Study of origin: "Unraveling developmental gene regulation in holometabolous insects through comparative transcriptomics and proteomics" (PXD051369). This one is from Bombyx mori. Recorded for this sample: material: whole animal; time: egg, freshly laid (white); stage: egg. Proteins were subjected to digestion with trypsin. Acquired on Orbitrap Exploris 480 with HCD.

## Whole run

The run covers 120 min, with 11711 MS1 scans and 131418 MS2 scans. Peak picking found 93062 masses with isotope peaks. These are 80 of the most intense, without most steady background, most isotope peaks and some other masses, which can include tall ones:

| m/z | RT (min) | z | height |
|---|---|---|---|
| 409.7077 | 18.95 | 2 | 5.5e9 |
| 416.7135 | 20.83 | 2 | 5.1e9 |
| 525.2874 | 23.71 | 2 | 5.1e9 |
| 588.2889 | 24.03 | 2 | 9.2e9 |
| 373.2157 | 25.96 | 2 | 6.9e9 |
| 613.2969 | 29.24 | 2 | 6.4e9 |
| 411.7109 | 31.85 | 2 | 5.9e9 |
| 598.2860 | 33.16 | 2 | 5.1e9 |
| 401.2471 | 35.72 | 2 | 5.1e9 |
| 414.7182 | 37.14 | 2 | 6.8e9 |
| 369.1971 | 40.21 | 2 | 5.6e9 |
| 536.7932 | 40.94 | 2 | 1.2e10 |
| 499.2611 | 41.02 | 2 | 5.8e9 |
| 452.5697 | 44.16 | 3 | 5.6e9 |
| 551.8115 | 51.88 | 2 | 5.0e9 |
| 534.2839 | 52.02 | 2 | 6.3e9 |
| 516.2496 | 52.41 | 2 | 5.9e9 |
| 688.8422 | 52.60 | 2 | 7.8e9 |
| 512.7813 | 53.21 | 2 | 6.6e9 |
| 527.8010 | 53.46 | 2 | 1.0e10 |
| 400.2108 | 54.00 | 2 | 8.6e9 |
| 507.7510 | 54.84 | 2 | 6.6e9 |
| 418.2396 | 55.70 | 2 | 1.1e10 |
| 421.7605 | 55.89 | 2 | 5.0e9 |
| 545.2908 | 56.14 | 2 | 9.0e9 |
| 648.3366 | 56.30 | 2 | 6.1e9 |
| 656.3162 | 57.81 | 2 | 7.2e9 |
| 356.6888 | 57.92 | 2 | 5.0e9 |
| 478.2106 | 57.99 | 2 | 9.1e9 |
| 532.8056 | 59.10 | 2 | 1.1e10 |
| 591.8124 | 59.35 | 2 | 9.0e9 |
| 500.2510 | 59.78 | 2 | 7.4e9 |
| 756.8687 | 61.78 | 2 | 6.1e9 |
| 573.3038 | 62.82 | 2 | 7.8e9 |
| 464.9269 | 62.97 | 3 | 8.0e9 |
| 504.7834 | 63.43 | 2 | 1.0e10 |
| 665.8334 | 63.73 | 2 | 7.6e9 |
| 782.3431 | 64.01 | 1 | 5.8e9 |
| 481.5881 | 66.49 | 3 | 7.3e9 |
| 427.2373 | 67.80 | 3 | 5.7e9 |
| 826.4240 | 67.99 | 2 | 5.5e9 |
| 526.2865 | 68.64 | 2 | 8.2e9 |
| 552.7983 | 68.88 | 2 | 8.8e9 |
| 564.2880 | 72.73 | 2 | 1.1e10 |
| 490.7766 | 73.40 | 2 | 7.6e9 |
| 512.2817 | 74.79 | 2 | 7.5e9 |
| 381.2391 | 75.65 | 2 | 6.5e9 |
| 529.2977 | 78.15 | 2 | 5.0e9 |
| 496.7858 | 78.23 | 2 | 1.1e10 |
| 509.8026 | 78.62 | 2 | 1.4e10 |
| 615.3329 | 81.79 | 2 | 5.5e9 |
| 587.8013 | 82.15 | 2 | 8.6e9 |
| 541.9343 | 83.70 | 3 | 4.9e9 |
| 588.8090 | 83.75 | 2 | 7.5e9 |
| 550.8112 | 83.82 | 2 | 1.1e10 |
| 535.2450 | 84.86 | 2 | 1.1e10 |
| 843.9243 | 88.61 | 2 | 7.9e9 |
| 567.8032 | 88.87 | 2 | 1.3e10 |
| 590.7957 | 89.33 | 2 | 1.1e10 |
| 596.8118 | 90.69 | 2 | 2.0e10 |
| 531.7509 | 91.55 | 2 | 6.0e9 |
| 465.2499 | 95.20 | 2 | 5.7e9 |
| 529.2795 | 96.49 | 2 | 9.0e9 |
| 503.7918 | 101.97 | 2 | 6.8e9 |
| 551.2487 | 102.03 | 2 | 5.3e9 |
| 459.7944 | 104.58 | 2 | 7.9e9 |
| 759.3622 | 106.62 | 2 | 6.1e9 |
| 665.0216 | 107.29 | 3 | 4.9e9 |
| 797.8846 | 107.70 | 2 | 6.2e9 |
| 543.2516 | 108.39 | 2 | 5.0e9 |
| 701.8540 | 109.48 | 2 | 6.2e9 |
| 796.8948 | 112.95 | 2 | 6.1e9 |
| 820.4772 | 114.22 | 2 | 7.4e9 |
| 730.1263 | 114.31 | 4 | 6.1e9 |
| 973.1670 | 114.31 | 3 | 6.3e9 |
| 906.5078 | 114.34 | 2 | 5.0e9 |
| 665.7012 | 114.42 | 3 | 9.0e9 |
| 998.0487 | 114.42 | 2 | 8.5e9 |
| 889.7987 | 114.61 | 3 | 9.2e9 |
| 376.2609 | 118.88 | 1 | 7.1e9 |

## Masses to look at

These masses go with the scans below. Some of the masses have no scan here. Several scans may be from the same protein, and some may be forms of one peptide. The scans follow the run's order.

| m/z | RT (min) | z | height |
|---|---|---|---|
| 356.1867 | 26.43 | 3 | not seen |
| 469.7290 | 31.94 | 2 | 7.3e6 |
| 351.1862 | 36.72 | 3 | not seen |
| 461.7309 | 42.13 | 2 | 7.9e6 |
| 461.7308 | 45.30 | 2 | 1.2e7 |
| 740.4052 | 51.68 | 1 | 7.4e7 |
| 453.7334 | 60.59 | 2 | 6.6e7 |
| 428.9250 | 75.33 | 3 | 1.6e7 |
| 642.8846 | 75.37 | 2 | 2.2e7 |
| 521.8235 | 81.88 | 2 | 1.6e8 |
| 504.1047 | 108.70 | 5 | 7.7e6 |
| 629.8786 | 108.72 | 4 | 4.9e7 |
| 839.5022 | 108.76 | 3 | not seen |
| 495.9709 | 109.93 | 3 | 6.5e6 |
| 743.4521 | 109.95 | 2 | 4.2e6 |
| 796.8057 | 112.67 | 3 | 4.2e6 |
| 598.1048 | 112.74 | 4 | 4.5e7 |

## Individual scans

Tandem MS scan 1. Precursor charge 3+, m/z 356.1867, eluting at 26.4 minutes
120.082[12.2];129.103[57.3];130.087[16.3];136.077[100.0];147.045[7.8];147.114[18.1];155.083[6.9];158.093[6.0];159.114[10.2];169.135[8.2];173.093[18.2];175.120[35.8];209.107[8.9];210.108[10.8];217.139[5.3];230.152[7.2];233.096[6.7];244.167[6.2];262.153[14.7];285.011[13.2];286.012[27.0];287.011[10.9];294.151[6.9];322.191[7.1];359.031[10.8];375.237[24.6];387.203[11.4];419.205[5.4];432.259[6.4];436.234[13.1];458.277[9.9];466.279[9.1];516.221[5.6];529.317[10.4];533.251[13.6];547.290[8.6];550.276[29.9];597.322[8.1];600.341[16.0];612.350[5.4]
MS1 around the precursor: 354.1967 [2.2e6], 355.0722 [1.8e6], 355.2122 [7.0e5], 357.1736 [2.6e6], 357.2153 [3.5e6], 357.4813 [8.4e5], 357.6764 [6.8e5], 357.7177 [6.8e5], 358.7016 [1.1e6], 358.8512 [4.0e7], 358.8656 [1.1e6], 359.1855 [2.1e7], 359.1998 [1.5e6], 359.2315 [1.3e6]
Rank 1: KTPM(+15.99)AM(+15.99)LSR
Confidence in the match: very high
Source protein: Gephyrin (BmGphn, A0A2Z6BY24)
What each peak is: 158.093 -> y1-NH3 | 175.120 -> y1 | 230.152 -> b2 | 262.153 -> y2 | 375.237 -> y3 | 387.203 -> y7-CH4SO^2 | 419.205 -> y7^2 | 458.277 -> y4-CH4SO | 529.317 -> y5-CH4SO

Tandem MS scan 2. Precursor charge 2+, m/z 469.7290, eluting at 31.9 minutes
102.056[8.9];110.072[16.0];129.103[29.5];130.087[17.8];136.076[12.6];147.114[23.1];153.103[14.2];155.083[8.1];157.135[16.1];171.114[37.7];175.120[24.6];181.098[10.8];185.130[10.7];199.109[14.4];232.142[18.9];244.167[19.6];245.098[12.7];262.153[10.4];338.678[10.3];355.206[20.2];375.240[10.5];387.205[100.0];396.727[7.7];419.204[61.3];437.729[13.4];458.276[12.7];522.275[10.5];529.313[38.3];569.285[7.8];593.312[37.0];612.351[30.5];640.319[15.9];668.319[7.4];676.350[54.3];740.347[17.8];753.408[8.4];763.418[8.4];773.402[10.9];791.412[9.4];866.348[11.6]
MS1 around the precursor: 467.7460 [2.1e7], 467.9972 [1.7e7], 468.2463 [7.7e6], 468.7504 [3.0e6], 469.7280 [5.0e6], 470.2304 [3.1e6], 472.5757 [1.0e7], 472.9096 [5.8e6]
Compared with scan 1, this peptide measures about 128.09 Da lighter. Recurring here: scan 1's y1, y2, y3 and y7^2.
Rank 1: TPM(+15.99)AM(+15.99)LSR
Confidence in the match: very high
Source protein: Gephyrin (BmGphn, A0A2Z6BY24)
What each peak is: 171.114 -> a2 | 175.120 -> y1 | 181.098 -> b2-H2O | 199.109 -> b2 | 262.153 -> y2 | 375.240 -> y3 | 387.205 -> y7-CH4SO^2 | 419.204 -> y7^2 | 437.729 -> precursor-CH4SO^2 | 458.276 -> y4-CH4SO | 522.275 -> y4 | 529.313 -> y5-CH4SO | 593.312 -> y5 | 676.350 -> y6-CH4SO | 740.347 -> y6 | 773.402 -> y7-CH4SO

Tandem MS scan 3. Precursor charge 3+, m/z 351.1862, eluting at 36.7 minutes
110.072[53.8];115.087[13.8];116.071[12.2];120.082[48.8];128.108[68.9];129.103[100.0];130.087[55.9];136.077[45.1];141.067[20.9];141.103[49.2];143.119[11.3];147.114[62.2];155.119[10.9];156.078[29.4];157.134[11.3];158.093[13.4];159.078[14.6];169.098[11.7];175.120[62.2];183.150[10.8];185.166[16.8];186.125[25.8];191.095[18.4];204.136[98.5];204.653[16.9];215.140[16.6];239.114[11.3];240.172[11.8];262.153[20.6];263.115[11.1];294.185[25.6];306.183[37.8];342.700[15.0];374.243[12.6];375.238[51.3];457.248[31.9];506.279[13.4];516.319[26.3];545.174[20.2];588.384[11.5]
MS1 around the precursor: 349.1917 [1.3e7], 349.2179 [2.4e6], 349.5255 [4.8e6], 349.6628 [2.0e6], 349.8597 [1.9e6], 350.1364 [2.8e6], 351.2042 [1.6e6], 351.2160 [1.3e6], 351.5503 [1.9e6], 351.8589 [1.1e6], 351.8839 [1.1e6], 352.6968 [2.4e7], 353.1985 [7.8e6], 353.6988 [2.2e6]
Rank 1: KTPM(+15.99)AMLSR with an M+1 precursor
Confidence in the match: low
Other candidates: KTPMAM(+15.99)LSR with an M+1 precursor (very low)
Same sequence; the site is what is uncertain.
Source protein: Gephyrin (BmGphn, A0A2Z6BY24), if the peptide is right
What each peak is, taking the likeliest candidate: 158.093 -> y1-NH3 | 175.120 -> y1 | 262.153 -> y2 | 375.238 -> y3 | 506.279 -> y4

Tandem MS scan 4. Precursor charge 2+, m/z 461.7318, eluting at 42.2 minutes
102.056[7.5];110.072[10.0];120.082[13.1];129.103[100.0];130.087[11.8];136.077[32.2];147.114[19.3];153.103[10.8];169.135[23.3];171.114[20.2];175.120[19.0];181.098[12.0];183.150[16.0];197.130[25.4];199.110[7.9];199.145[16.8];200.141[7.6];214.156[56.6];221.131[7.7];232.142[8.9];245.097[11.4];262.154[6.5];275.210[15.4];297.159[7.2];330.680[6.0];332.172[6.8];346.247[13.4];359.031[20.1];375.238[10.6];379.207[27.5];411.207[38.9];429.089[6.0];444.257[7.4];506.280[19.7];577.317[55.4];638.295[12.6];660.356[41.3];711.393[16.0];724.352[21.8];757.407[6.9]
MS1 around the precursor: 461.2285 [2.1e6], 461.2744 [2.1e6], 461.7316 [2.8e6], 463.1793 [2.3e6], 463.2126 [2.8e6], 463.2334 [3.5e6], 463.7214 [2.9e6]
Against scan 2, this peptide measures about 15.99 Da lighter. Recurring here: that scan's b2, y1, y2 and y3. Shifted by that mass, divided by the ion's charge: that scan's y4 to 506.280, y5 to 577.317, y6 to 724.352, y7^2 to 411.207.
Rank 1: TPM(+15.99)AMLSR
Confidence in the match: very high
Source protein: Gephyrin (BmGphn, A0A2Z6BY24)
What each peak is: 171.114 -> a2 | 175.120 -> y1 | 181.098 -> b2-H2O | 199.110 -> b2 | 262.154 -> y2 | 375.238 -> y3 | 379.207 -> y7-CH4SO^2 | 411.207 -> y7^2 | 506.280 -> y4 | 577.317 -> y5 | 660.356 -> y6-CH4SO | 724.352 -> y6 | 757.407 -> y7-CH4SO

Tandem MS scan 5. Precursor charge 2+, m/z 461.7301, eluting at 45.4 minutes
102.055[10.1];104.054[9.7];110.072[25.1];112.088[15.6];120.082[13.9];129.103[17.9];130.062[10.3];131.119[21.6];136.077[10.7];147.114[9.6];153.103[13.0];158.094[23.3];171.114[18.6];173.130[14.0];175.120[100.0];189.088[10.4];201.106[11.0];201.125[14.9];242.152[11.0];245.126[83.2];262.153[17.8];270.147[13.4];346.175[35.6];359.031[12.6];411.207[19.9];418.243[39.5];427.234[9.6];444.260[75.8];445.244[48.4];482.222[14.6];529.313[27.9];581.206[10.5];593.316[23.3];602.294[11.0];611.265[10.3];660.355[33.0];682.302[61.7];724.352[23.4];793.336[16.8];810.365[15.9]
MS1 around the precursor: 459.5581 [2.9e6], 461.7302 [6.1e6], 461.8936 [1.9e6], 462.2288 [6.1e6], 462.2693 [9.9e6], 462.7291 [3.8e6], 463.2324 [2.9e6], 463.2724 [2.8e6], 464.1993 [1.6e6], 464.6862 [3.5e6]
The same precursor as scan 4, but 3 min later. A modification may sit on another residue here, which would move the fragments between the two sites. Shared peaks include that scan's y1, y2, y6 and y7^2.
Rank 1: TPMAM(+15.99)LSR
Confidence in the match: high
Other candidates: TPM(+15.99)AMLSR (very low)
Same sequence; the site is what is uncertain.
Source protein: Gephyrin (BmGphn, A0A2Z6BY24)
What each peak is, taking the likeliest candidate: 104.054 -> M immonium | 112.088 -> R-NH3 immonium | 158.094 -> y1-NH3 | 171.114 -> a2 | 175.120 -> y1 | 245.126 -> y2-NH3 | 262.153 -> y2 | 411.207 -> y7^2 | 529.313 -> y5-CH4SO | 593.316 -> y5 | 660.355 -> y6-CH4SO | 724.352 -> y6

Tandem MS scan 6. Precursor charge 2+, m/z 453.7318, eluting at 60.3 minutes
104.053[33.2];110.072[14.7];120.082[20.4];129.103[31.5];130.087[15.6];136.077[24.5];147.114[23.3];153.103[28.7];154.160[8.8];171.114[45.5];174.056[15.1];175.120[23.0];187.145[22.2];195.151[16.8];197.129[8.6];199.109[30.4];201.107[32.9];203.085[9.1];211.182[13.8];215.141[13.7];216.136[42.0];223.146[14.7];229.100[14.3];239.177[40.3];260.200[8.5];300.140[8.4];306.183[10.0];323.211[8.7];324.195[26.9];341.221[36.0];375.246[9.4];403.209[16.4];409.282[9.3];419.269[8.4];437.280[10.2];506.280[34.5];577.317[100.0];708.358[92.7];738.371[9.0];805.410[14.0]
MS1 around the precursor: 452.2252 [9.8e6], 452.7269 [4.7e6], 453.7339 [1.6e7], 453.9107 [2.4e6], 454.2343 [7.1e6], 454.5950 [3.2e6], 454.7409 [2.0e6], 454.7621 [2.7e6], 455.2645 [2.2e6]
Compared with scan 5, the neutral mass is about 16.00 Da lighter. The peaks in common include that scan's y1. Shifted by that mass, divided by the ion's charge: scan 5's y5 to 577.317, y6 to 708.358, y7^2 to 403.209.
Rank 1: TPMAMLSR
Confidence in the match: very high
Source protein: Gephyrin (BmGphn, A0A2Z6BY24)
What each peak is: 104.053 -> M immonium | 171.114 -> a2 | 175.120 -> y1 | 199.109 -> b2 | 201.107 -> internal PM-CO | 203.085 -> internal MA | 229.100 -> internal PM | 300.140 -> internal PMA | 403.209 -> y7^2 | 506.280 -> y4 | 577.317 -> y5 | 708.358 -> y6 | 805.410 -> y7

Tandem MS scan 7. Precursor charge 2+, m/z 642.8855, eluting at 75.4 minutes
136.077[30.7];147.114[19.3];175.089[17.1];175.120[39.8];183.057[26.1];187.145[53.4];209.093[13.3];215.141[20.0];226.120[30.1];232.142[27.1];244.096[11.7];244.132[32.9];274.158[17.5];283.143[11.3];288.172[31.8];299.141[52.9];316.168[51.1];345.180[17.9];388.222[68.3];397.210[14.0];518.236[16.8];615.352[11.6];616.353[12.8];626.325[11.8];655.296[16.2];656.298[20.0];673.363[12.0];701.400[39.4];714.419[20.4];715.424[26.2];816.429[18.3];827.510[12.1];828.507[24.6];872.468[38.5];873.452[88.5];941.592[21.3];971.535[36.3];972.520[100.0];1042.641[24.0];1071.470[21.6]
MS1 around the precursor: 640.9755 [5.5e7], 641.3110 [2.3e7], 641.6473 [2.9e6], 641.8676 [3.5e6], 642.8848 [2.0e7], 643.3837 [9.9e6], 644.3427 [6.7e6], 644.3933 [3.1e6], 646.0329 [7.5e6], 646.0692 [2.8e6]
Rank 1: DKTLIVNLPGSK
Confidence in the match: very high
Source protein: Gephyrin (BmGphn, A0A2Z6BY24)
What each peak is: 147.114 -> y1 | 226.120 -> b2-H2O | 244.132 -> b2 | 345.180 -> b3 | 388.222 -> y4 | 615.352 -> y6 | 714.419 -> y7 | 827.510 -> y8

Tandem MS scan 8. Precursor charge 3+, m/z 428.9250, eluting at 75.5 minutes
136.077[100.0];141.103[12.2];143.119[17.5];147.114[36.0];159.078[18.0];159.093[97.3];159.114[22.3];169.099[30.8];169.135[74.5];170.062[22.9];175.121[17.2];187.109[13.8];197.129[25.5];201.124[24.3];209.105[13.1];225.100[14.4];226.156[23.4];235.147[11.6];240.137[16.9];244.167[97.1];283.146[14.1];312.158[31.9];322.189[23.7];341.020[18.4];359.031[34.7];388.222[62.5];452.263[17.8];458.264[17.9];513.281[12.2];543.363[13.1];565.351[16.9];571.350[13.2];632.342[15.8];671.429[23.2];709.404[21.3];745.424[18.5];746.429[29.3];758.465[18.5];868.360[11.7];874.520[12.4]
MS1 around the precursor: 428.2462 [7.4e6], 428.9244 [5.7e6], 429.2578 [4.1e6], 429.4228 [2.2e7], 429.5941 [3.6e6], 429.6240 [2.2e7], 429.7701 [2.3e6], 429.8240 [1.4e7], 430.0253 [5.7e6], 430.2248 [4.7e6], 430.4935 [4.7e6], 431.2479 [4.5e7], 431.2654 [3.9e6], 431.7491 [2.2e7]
Rank 1: DKTLIVNLPGSK
Confidence in the match: high
Source protein: Gephyrin (BmGphn, A0A2Z6BY24)
What each peak is: 147.114 -> y1 | 388.222 -> y4 | 458.264 -> b4 | 571.350 -> b5

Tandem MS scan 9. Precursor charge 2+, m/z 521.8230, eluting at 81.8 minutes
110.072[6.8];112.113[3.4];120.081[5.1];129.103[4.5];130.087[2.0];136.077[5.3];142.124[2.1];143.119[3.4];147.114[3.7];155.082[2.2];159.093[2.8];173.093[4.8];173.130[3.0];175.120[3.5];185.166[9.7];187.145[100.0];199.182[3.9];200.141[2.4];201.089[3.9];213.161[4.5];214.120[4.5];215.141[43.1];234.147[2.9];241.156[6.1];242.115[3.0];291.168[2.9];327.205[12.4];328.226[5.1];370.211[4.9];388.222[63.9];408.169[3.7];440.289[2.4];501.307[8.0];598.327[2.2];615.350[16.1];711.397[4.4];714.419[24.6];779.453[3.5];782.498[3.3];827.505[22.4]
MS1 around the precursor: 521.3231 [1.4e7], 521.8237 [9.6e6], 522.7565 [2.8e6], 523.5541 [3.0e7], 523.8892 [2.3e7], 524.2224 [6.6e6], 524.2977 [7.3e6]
Rank 1: TLIVNLPGSK with an M+1 precursor
Confidence in the match: very high
Source protein: Gephyrin (BmGphn, A0A2Z6BY24)
What each peak is: 129.103 -> y1-H2O | 130.087 -> y1-NH3 | 147.114 -> y1 | 155.082 -> internal PG | 185.166 -> internal IV-CO | 187.145 -> a2 | 213.161 -> internal IV | 214.120 -> internal VN | 215.141 -> b2 | 234.147 -> y2 | 242.115 -> internal PGS | 291.168 -> y3 | 327.205 -> internal IVN | 328.226 -> b3 | 370.211 -> y4-H2O | 388.222 -> y4 | 440.289 -> internal LIVN | 501.307 -> y5 | 598.327 -> y6-NH3 | 615.350 -> y6 | 714.419 -> y7 | 827.505 -> y8

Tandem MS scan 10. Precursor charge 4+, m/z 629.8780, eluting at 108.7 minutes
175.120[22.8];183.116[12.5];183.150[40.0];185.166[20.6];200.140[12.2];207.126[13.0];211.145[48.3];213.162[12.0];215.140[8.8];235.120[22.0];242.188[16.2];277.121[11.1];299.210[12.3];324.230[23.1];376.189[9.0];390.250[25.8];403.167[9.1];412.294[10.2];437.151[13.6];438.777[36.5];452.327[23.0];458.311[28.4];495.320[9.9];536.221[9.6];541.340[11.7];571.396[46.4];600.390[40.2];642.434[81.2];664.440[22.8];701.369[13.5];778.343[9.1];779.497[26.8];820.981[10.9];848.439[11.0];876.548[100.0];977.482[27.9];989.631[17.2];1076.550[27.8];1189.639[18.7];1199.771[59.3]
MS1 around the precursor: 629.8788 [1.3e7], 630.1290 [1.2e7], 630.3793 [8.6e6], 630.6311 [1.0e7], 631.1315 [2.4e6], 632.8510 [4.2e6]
Rank 1: KAVLEC(+57.02)FEVIKPILPHAIALVR
Confidence in the match: very high
Source protein: Gephyrin (BmGphn, A0A2Z6BY24)
What each peak is: 175.120 -> y1 | 183.116 -> b2-NH3 | 183.150 -> internal PI-CO | 185.166 -> internal VL-CO | 200.140 -> b2 | 207.126 -> internal PH-CO | 211.145 -> internal PI | 213.162 -> internal VL | 235.120 -> internal PH | 242.188 -> internal IK | 277.121 -> internal FE | 299.210 -> b3 | 324.230 -> internal PIL | 376.189 -> internal FEV | 390.250 -> y7^2 | 403.167 -> internal LEC(+57.02) | 412.294 -> b4 | 437.151 -> internal EC(+57.02)F | 438.777 -> y8^2 | 452.327 -> internal IKPI | 458.311 -> y4 | 495.320 -> y9^2 | 536.221 -> internal C(+57.02)FEV | 541.340 -> b5 | 571.396 -> y5 | 600.390 -> y11^2 | 642.434 -> y6 | 664.440 -> y12^2 | 701.369 -> b6 | 779.497 -> y7 | 820.981 -> b14^2 | 848.439 -> b7 | 876.548 -> y8 | 977.482 -> b8 | 989.631 -> y9 | 1076.550 -> b9 | 1189.639 -> b10 | 1199.771 -> y11

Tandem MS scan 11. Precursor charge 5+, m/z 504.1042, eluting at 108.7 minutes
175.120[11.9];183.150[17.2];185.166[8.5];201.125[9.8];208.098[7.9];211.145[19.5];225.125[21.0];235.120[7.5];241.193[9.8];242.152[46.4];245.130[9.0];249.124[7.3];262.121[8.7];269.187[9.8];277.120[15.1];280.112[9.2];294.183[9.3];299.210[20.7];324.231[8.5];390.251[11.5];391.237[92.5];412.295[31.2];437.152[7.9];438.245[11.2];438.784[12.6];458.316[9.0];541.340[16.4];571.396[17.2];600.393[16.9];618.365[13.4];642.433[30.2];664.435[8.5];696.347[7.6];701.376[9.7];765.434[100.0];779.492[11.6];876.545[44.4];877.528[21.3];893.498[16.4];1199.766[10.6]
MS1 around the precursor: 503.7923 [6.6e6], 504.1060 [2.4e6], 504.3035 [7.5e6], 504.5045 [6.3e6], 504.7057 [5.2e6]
The same neutral mass as scan 10, in a different charge state and at about the same time. Recurring here: that scan's y6, y7, y7^2, y8, y8^2, y11, y11^2 and y12^2.
Rank 1: KAVLEC(+57.02)FEVIKPILPHAIALVR
Confidence in the match: very high
Source protein: Gephyrin (BmGphn, A0A2Z6BY24)
What each peak is: 175.120 -> y1 | 299.210 -> b3 | 324.231 -> internal PIL | 390.251 -> y7^2 | 412.295 -> b4 | 437.152 -> internal EC(+57.02)F | 438.784 -> y8^2 | 458.316 -> y4 | 541.340 -> b5 | 571.396 -> y5 | 600.393 -> y11^2 | 642.433 -> y6 | 664.435 -> y12^2 | 701.376 -> b6 | 779.492 -> y7 | 876.545 -> y8 | 1199.766 -> y11
Likely also present: LQFNIPFK, charge 2, m/z 503.79; its peaks: 242.152 -> b2 | 294.183 -> y2 | 391.237 -> y3 | 618.365 -> y5 | 765.434 -> y6 | 893.498 -> y7

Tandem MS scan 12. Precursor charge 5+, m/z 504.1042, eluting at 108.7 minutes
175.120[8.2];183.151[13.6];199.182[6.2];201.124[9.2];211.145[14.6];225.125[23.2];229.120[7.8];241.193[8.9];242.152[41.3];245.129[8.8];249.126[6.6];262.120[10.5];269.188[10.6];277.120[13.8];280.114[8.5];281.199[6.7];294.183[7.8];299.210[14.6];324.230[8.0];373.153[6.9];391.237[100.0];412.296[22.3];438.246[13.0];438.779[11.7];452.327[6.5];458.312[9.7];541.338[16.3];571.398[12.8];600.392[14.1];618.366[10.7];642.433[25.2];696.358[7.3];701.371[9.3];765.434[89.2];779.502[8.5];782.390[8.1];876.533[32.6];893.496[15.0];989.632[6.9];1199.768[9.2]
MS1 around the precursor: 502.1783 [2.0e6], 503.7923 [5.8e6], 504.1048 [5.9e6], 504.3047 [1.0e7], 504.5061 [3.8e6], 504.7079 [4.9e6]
The same precursor as scan 11 and at about the same time. Recurring here: that scan's y1, y4, y5, y6, y7, y8^2, y11 and y11^2.
Rank 1: KAVLEC(+57.02)FEVIKPILPHAIALVR
Confidence in the match: very high
Source protein: Gephyrin (BmGphn, A0A2Z6BY24)
What each peak is: 175.120 -> y1 | 281.199 -> b3-H2O | 299.210 -> b3 | 324.230 -> internal PIL | 412.296 -> b4 | 438.779 -> y8^2 | 452.327 -> internal IKPI | 458.312 -> y4 | 541.338 -> b5 | 571.398 -> y5 | 600.392 -> y11^2 | 642.433 -> y6 | 701.371 -> b6 | 779.502 -> y7 | 989.632 -> y9 | 1199.768 -> y11
Likely also present: LQFNIPFK, charge 2, m/z 503.79; its peaks: 242.152 -> b2 | 294.183 -> y2 | 391.237 -> y3 | 618.366 -> y5 | 765.434 -> y6 | 893.496 -> y7

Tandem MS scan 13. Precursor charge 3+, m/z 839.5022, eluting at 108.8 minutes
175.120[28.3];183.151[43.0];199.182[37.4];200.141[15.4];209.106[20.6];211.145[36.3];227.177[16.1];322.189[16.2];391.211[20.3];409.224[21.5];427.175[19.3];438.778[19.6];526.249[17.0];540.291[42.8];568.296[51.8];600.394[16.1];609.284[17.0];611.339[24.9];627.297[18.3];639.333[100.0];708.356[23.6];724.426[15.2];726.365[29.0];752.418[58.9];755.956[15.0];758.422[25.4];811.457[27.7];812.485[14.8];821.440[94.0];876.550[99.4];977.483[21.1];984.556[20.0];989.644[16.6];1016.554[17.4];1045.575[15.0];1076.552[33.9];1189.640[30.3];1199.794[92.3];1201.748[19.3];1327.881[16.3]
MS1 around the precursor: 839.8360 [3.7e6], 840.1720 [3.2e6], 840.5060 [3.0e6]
The same neutral mass as scan 11, in a different charge state and at about the same time. Recurring here: that scan's y1, y8, y8^2 and y11^2.
Rank 1: KAVLEC(+57.02)FEVIKPILPHAIALVR
Confidence in the match: high
Source protein: Gephyrin (BmGphn, A0A2Z6BY24)
What each peak is: 175.120 -> y1 | 200.141 -> b2 | 322.189 -> internal HAI | 438.778 -> y8^2 | 600.394 -> y11^2 | 876.550 -> y8 | 977.483 -> b8 | 989.644 -> y9 | 1076.552 -> b9 | 1189.640 -> b10 | 1327.881 -> y12

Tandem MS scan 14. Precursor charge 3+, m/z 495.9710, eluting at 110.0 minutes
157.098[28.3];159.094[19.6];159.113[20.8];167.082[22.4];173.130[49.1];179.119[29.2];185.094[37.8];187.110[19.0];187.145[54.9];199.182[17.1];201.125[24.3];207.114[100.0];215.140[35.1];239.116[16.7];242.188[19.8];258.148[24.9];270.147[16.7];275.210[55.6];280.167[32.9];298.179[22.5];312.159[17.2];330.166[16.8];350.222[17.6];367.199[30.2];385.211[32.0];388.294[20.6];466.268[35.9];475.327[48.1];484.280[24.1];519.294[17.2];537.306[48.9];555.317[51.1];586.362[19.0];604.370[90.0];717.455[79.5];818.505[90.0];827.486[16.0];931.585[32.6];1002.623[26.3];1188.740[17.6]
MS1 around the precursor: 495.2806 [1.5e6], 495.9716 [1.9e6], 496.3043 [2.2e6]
Rank 1: PSISVALTLESLKK
Confidence in the match: very high
Source protein: Gephyrin (BmGphn, A0A2Z6BY24)
What each peak is: 157.098 -> a2 | 159.113 -> internal SV-CO | 167.082 -> b2-H2O | 173.130 -> internal SI-CO | 185.094 -> b2 | 187.110 -> internal SV | 187.145 -> internal LT-CO | 201.125 -> internal SI | 215.140 -> internal LT | 242.188 -> internal LK | 258.148 -> internal SVA | 275.210 -> y2 | 280.167 -> b3-H2O | 298.179 -> b3 | 312.159 -> internal LES-H2O | 330.166 -> internal LES | 367.199 -> b4-H2O | 385.211 -> b4 | 388.294 -> y3 | 466.268 -> b5-H2O | 475.327 -> y4 | 484.280 -> b5 | 537.306 -> b6-H2O | 555.317 -> b6 | 586.362 -> y5-H2O | 604.370 -> y5 | 717.455 -> y6 | 818.505 -> y7 | 931.585 -> y8 | 1002.623 -> y9

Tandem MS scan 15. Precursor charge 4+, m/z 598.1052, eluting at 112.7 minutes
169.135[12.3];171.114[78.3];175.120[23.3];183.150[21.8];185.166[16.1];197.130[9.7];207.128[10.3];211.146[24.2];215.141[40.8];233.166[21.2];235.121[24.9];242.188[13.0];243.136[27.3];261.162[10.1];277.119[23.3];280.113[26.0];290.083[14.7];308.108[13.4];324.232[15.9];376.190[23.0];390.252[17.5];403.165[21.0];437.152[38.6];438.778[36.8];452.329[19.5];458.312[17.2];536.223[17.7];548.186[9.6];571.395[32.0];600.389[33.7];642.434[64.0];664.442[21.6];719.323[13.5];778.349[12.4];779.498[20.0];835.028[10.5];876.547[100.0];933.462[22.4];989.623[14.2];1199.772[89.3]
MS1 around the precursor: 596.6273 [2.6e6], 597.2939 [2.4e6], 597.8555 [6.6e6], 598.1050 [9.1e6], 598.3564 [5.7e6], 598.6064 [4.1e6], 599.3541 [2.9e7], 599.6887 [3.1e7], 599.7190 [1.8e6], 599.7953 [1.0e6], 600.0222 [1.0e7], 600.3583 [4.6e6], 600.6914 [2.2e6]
Rank 1: AVLEC(+57.02)FEVIKPILPHAIALVR with an M+1 precursor
Confidence in the match: very high
Source protein: Gephyrin (BmGphn, A0A2Z6BY24)
What each peak is: 171.114 -> b2 | 175.120 -> y1 | 183.150 -> internal PI-CO | 211.146 -> internal PI | 215.141 -> internal LE-CO | 235.121 -> internal PH | 242.188 -> internal IK | 243.136 -> internal LE | 277.119 -> internal FE | 280.113 -> internal C(+57.02)F-CO | 290.083 -> internal EC(+57.02) | 308.108 -> internal C(+57.02)F | 324.232 -> internal PIL | 376.190 -> internal FEV | 390.252 -> y7^2 | 403.165 -> internal LEC(+57.02) | 437.152 -> internal EC(+57.02)F | 438.778 -> y8^2 | 452.329 -> internal IKPI | 458.312 -> y4 | 536.223 -> internal C(+57.02)FEV | 571.395 -> y5 | 600.389 -> y11^2 | 642.434 -> y6 | 664.442 -> y12^2 | 779.498 -> y7 | 835.028 -> y15^2 | 876.547 -> y8 | 989.623 -> y9 | 1199.772 -> y11

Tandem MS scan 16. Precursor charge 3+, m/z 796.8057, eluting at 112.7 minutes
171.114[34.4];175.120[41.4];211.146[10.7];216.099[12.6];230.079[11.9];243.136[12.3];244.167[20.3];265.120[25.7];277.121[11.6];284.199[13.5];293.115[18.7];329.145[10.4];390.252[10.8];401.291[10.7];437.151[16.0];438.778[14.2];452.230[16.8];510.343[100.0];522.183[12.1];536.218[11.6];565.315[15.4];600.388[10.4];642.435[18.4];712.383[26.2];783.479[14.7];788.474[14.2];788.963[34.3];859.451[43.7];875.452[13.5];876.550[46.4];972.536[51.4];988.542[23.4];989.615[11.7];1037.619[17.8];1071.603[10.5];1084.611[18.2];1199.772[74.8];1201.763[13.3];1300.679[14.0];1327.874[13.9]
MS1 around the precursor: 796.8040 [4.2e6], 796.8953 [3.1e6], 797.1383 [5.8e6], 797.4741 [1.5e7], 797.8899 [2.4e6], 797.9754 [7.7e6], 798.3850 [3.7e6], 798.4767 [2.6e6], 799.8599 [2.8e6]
Against scan 10, the neutral mass is about 128.09 Da lighter. Recurring here: scan 10's y1, y6, y7^2, y8, y8^2, y11 and y11^2. Moved by the same mass: that scan's b4 to 284.199 (b3 here).
Rank 1: AVLEC(+57.02)FEVIKPILPHAIALVR
Confidence in the match: high
Source protein: Gephyrin (BmGphn, A0A2Z6BY24)
What each peak is: 171.114 -> b2 | 175.120 -> y1 | 284.199 -> b3 | 390.252 -> y7^2 | 437.151 -> internal EC(+57.02)F | 438.778 -> y8^2 | 536.218 -> internal C(+57.02)FEV | 600.388 -> y11^2 | 642.435 -> y6 | 876.550 -> y8 | 1199.772 -> y11 | 1327.874 -> y12
Likely also present: YENDVLFFIYNR, charge 2, m/z 796.89; its peaks: 293.115 -> b2 | 452.230 -> y3 | 522.183 -> b4 | 565.315 -> y4 | 712.383 -> y5 | 859.451 -> y6 | 972.536 -> y7 | 1071.603 -> y8 | 1300.679 -> y10

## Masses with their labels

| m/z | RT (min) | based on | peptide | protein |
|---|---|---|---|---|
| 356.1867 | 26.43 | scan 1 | KTPM(+15.99)AM(+15.99)LSR | BmGphn |
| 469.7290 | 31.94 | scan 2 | TPM(+15.99)AM(+15.99)LSR | BmGphn |
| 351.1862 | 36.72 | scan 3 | KTPM(+15.99)AMLSR with an M+1 precursor (only a guess) | BmGphn, if the peptide is right |
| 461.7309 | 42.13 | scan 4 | TPM(+15.99)AMLSR | BmGphn |
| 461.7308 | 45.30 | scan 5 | TPMAM(+15.99)LSR (site uncertain) | BmGphn |
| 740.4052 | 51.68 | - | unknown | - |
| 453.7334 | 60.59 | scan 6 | TPMAMLSR | BmGphn |
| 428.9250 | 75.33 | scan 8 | DKTLIVNLPGSK | BmGphn |
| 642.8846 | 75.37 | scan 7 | DKTLIVNLPGSK | BmGphn |
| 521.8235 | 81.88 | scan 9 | TLIVNLPGSK with an M+1 precursor | BmGphn |
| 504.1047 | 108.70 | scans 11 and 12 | KAVLEC(+57.02)FEVIKPILPHAIALVR | BmGphn |
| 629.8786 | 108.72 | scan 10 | KAVLEC(+57.02)FEVIKPILPHAIALVR | BmGphn |
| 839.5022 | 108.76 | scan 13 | KAVLEC(+57.02)FEVIKPILPHAIALVR | BmGphn |
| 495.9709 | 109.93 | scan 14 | PSISVALTLESLKK | BmGphn |
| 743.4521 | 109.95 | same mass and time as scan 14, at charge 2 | PSISVALTLESLKK | BmGphn |
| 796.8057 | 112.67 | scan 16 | AVLEC(+57.02)FEVIKPILPHAIALVR | BmGphn |
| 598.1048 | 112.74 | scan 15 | AVLEC(+57.02)FEVIKPILPHAIALVR with an M+1 precursor | BmGphn |

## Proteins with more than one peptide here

- Scans 1, 2, 4, 5, 6, 7, 8, 9, 10, 11, 12, 13, 14, 15 and 16: 7 peptides of Gephyrin (BmGphn, A0A2Z6BY24). These scans cover residues 94-115 and 122-155 of its 616 residues. Scan 3 may belong here too.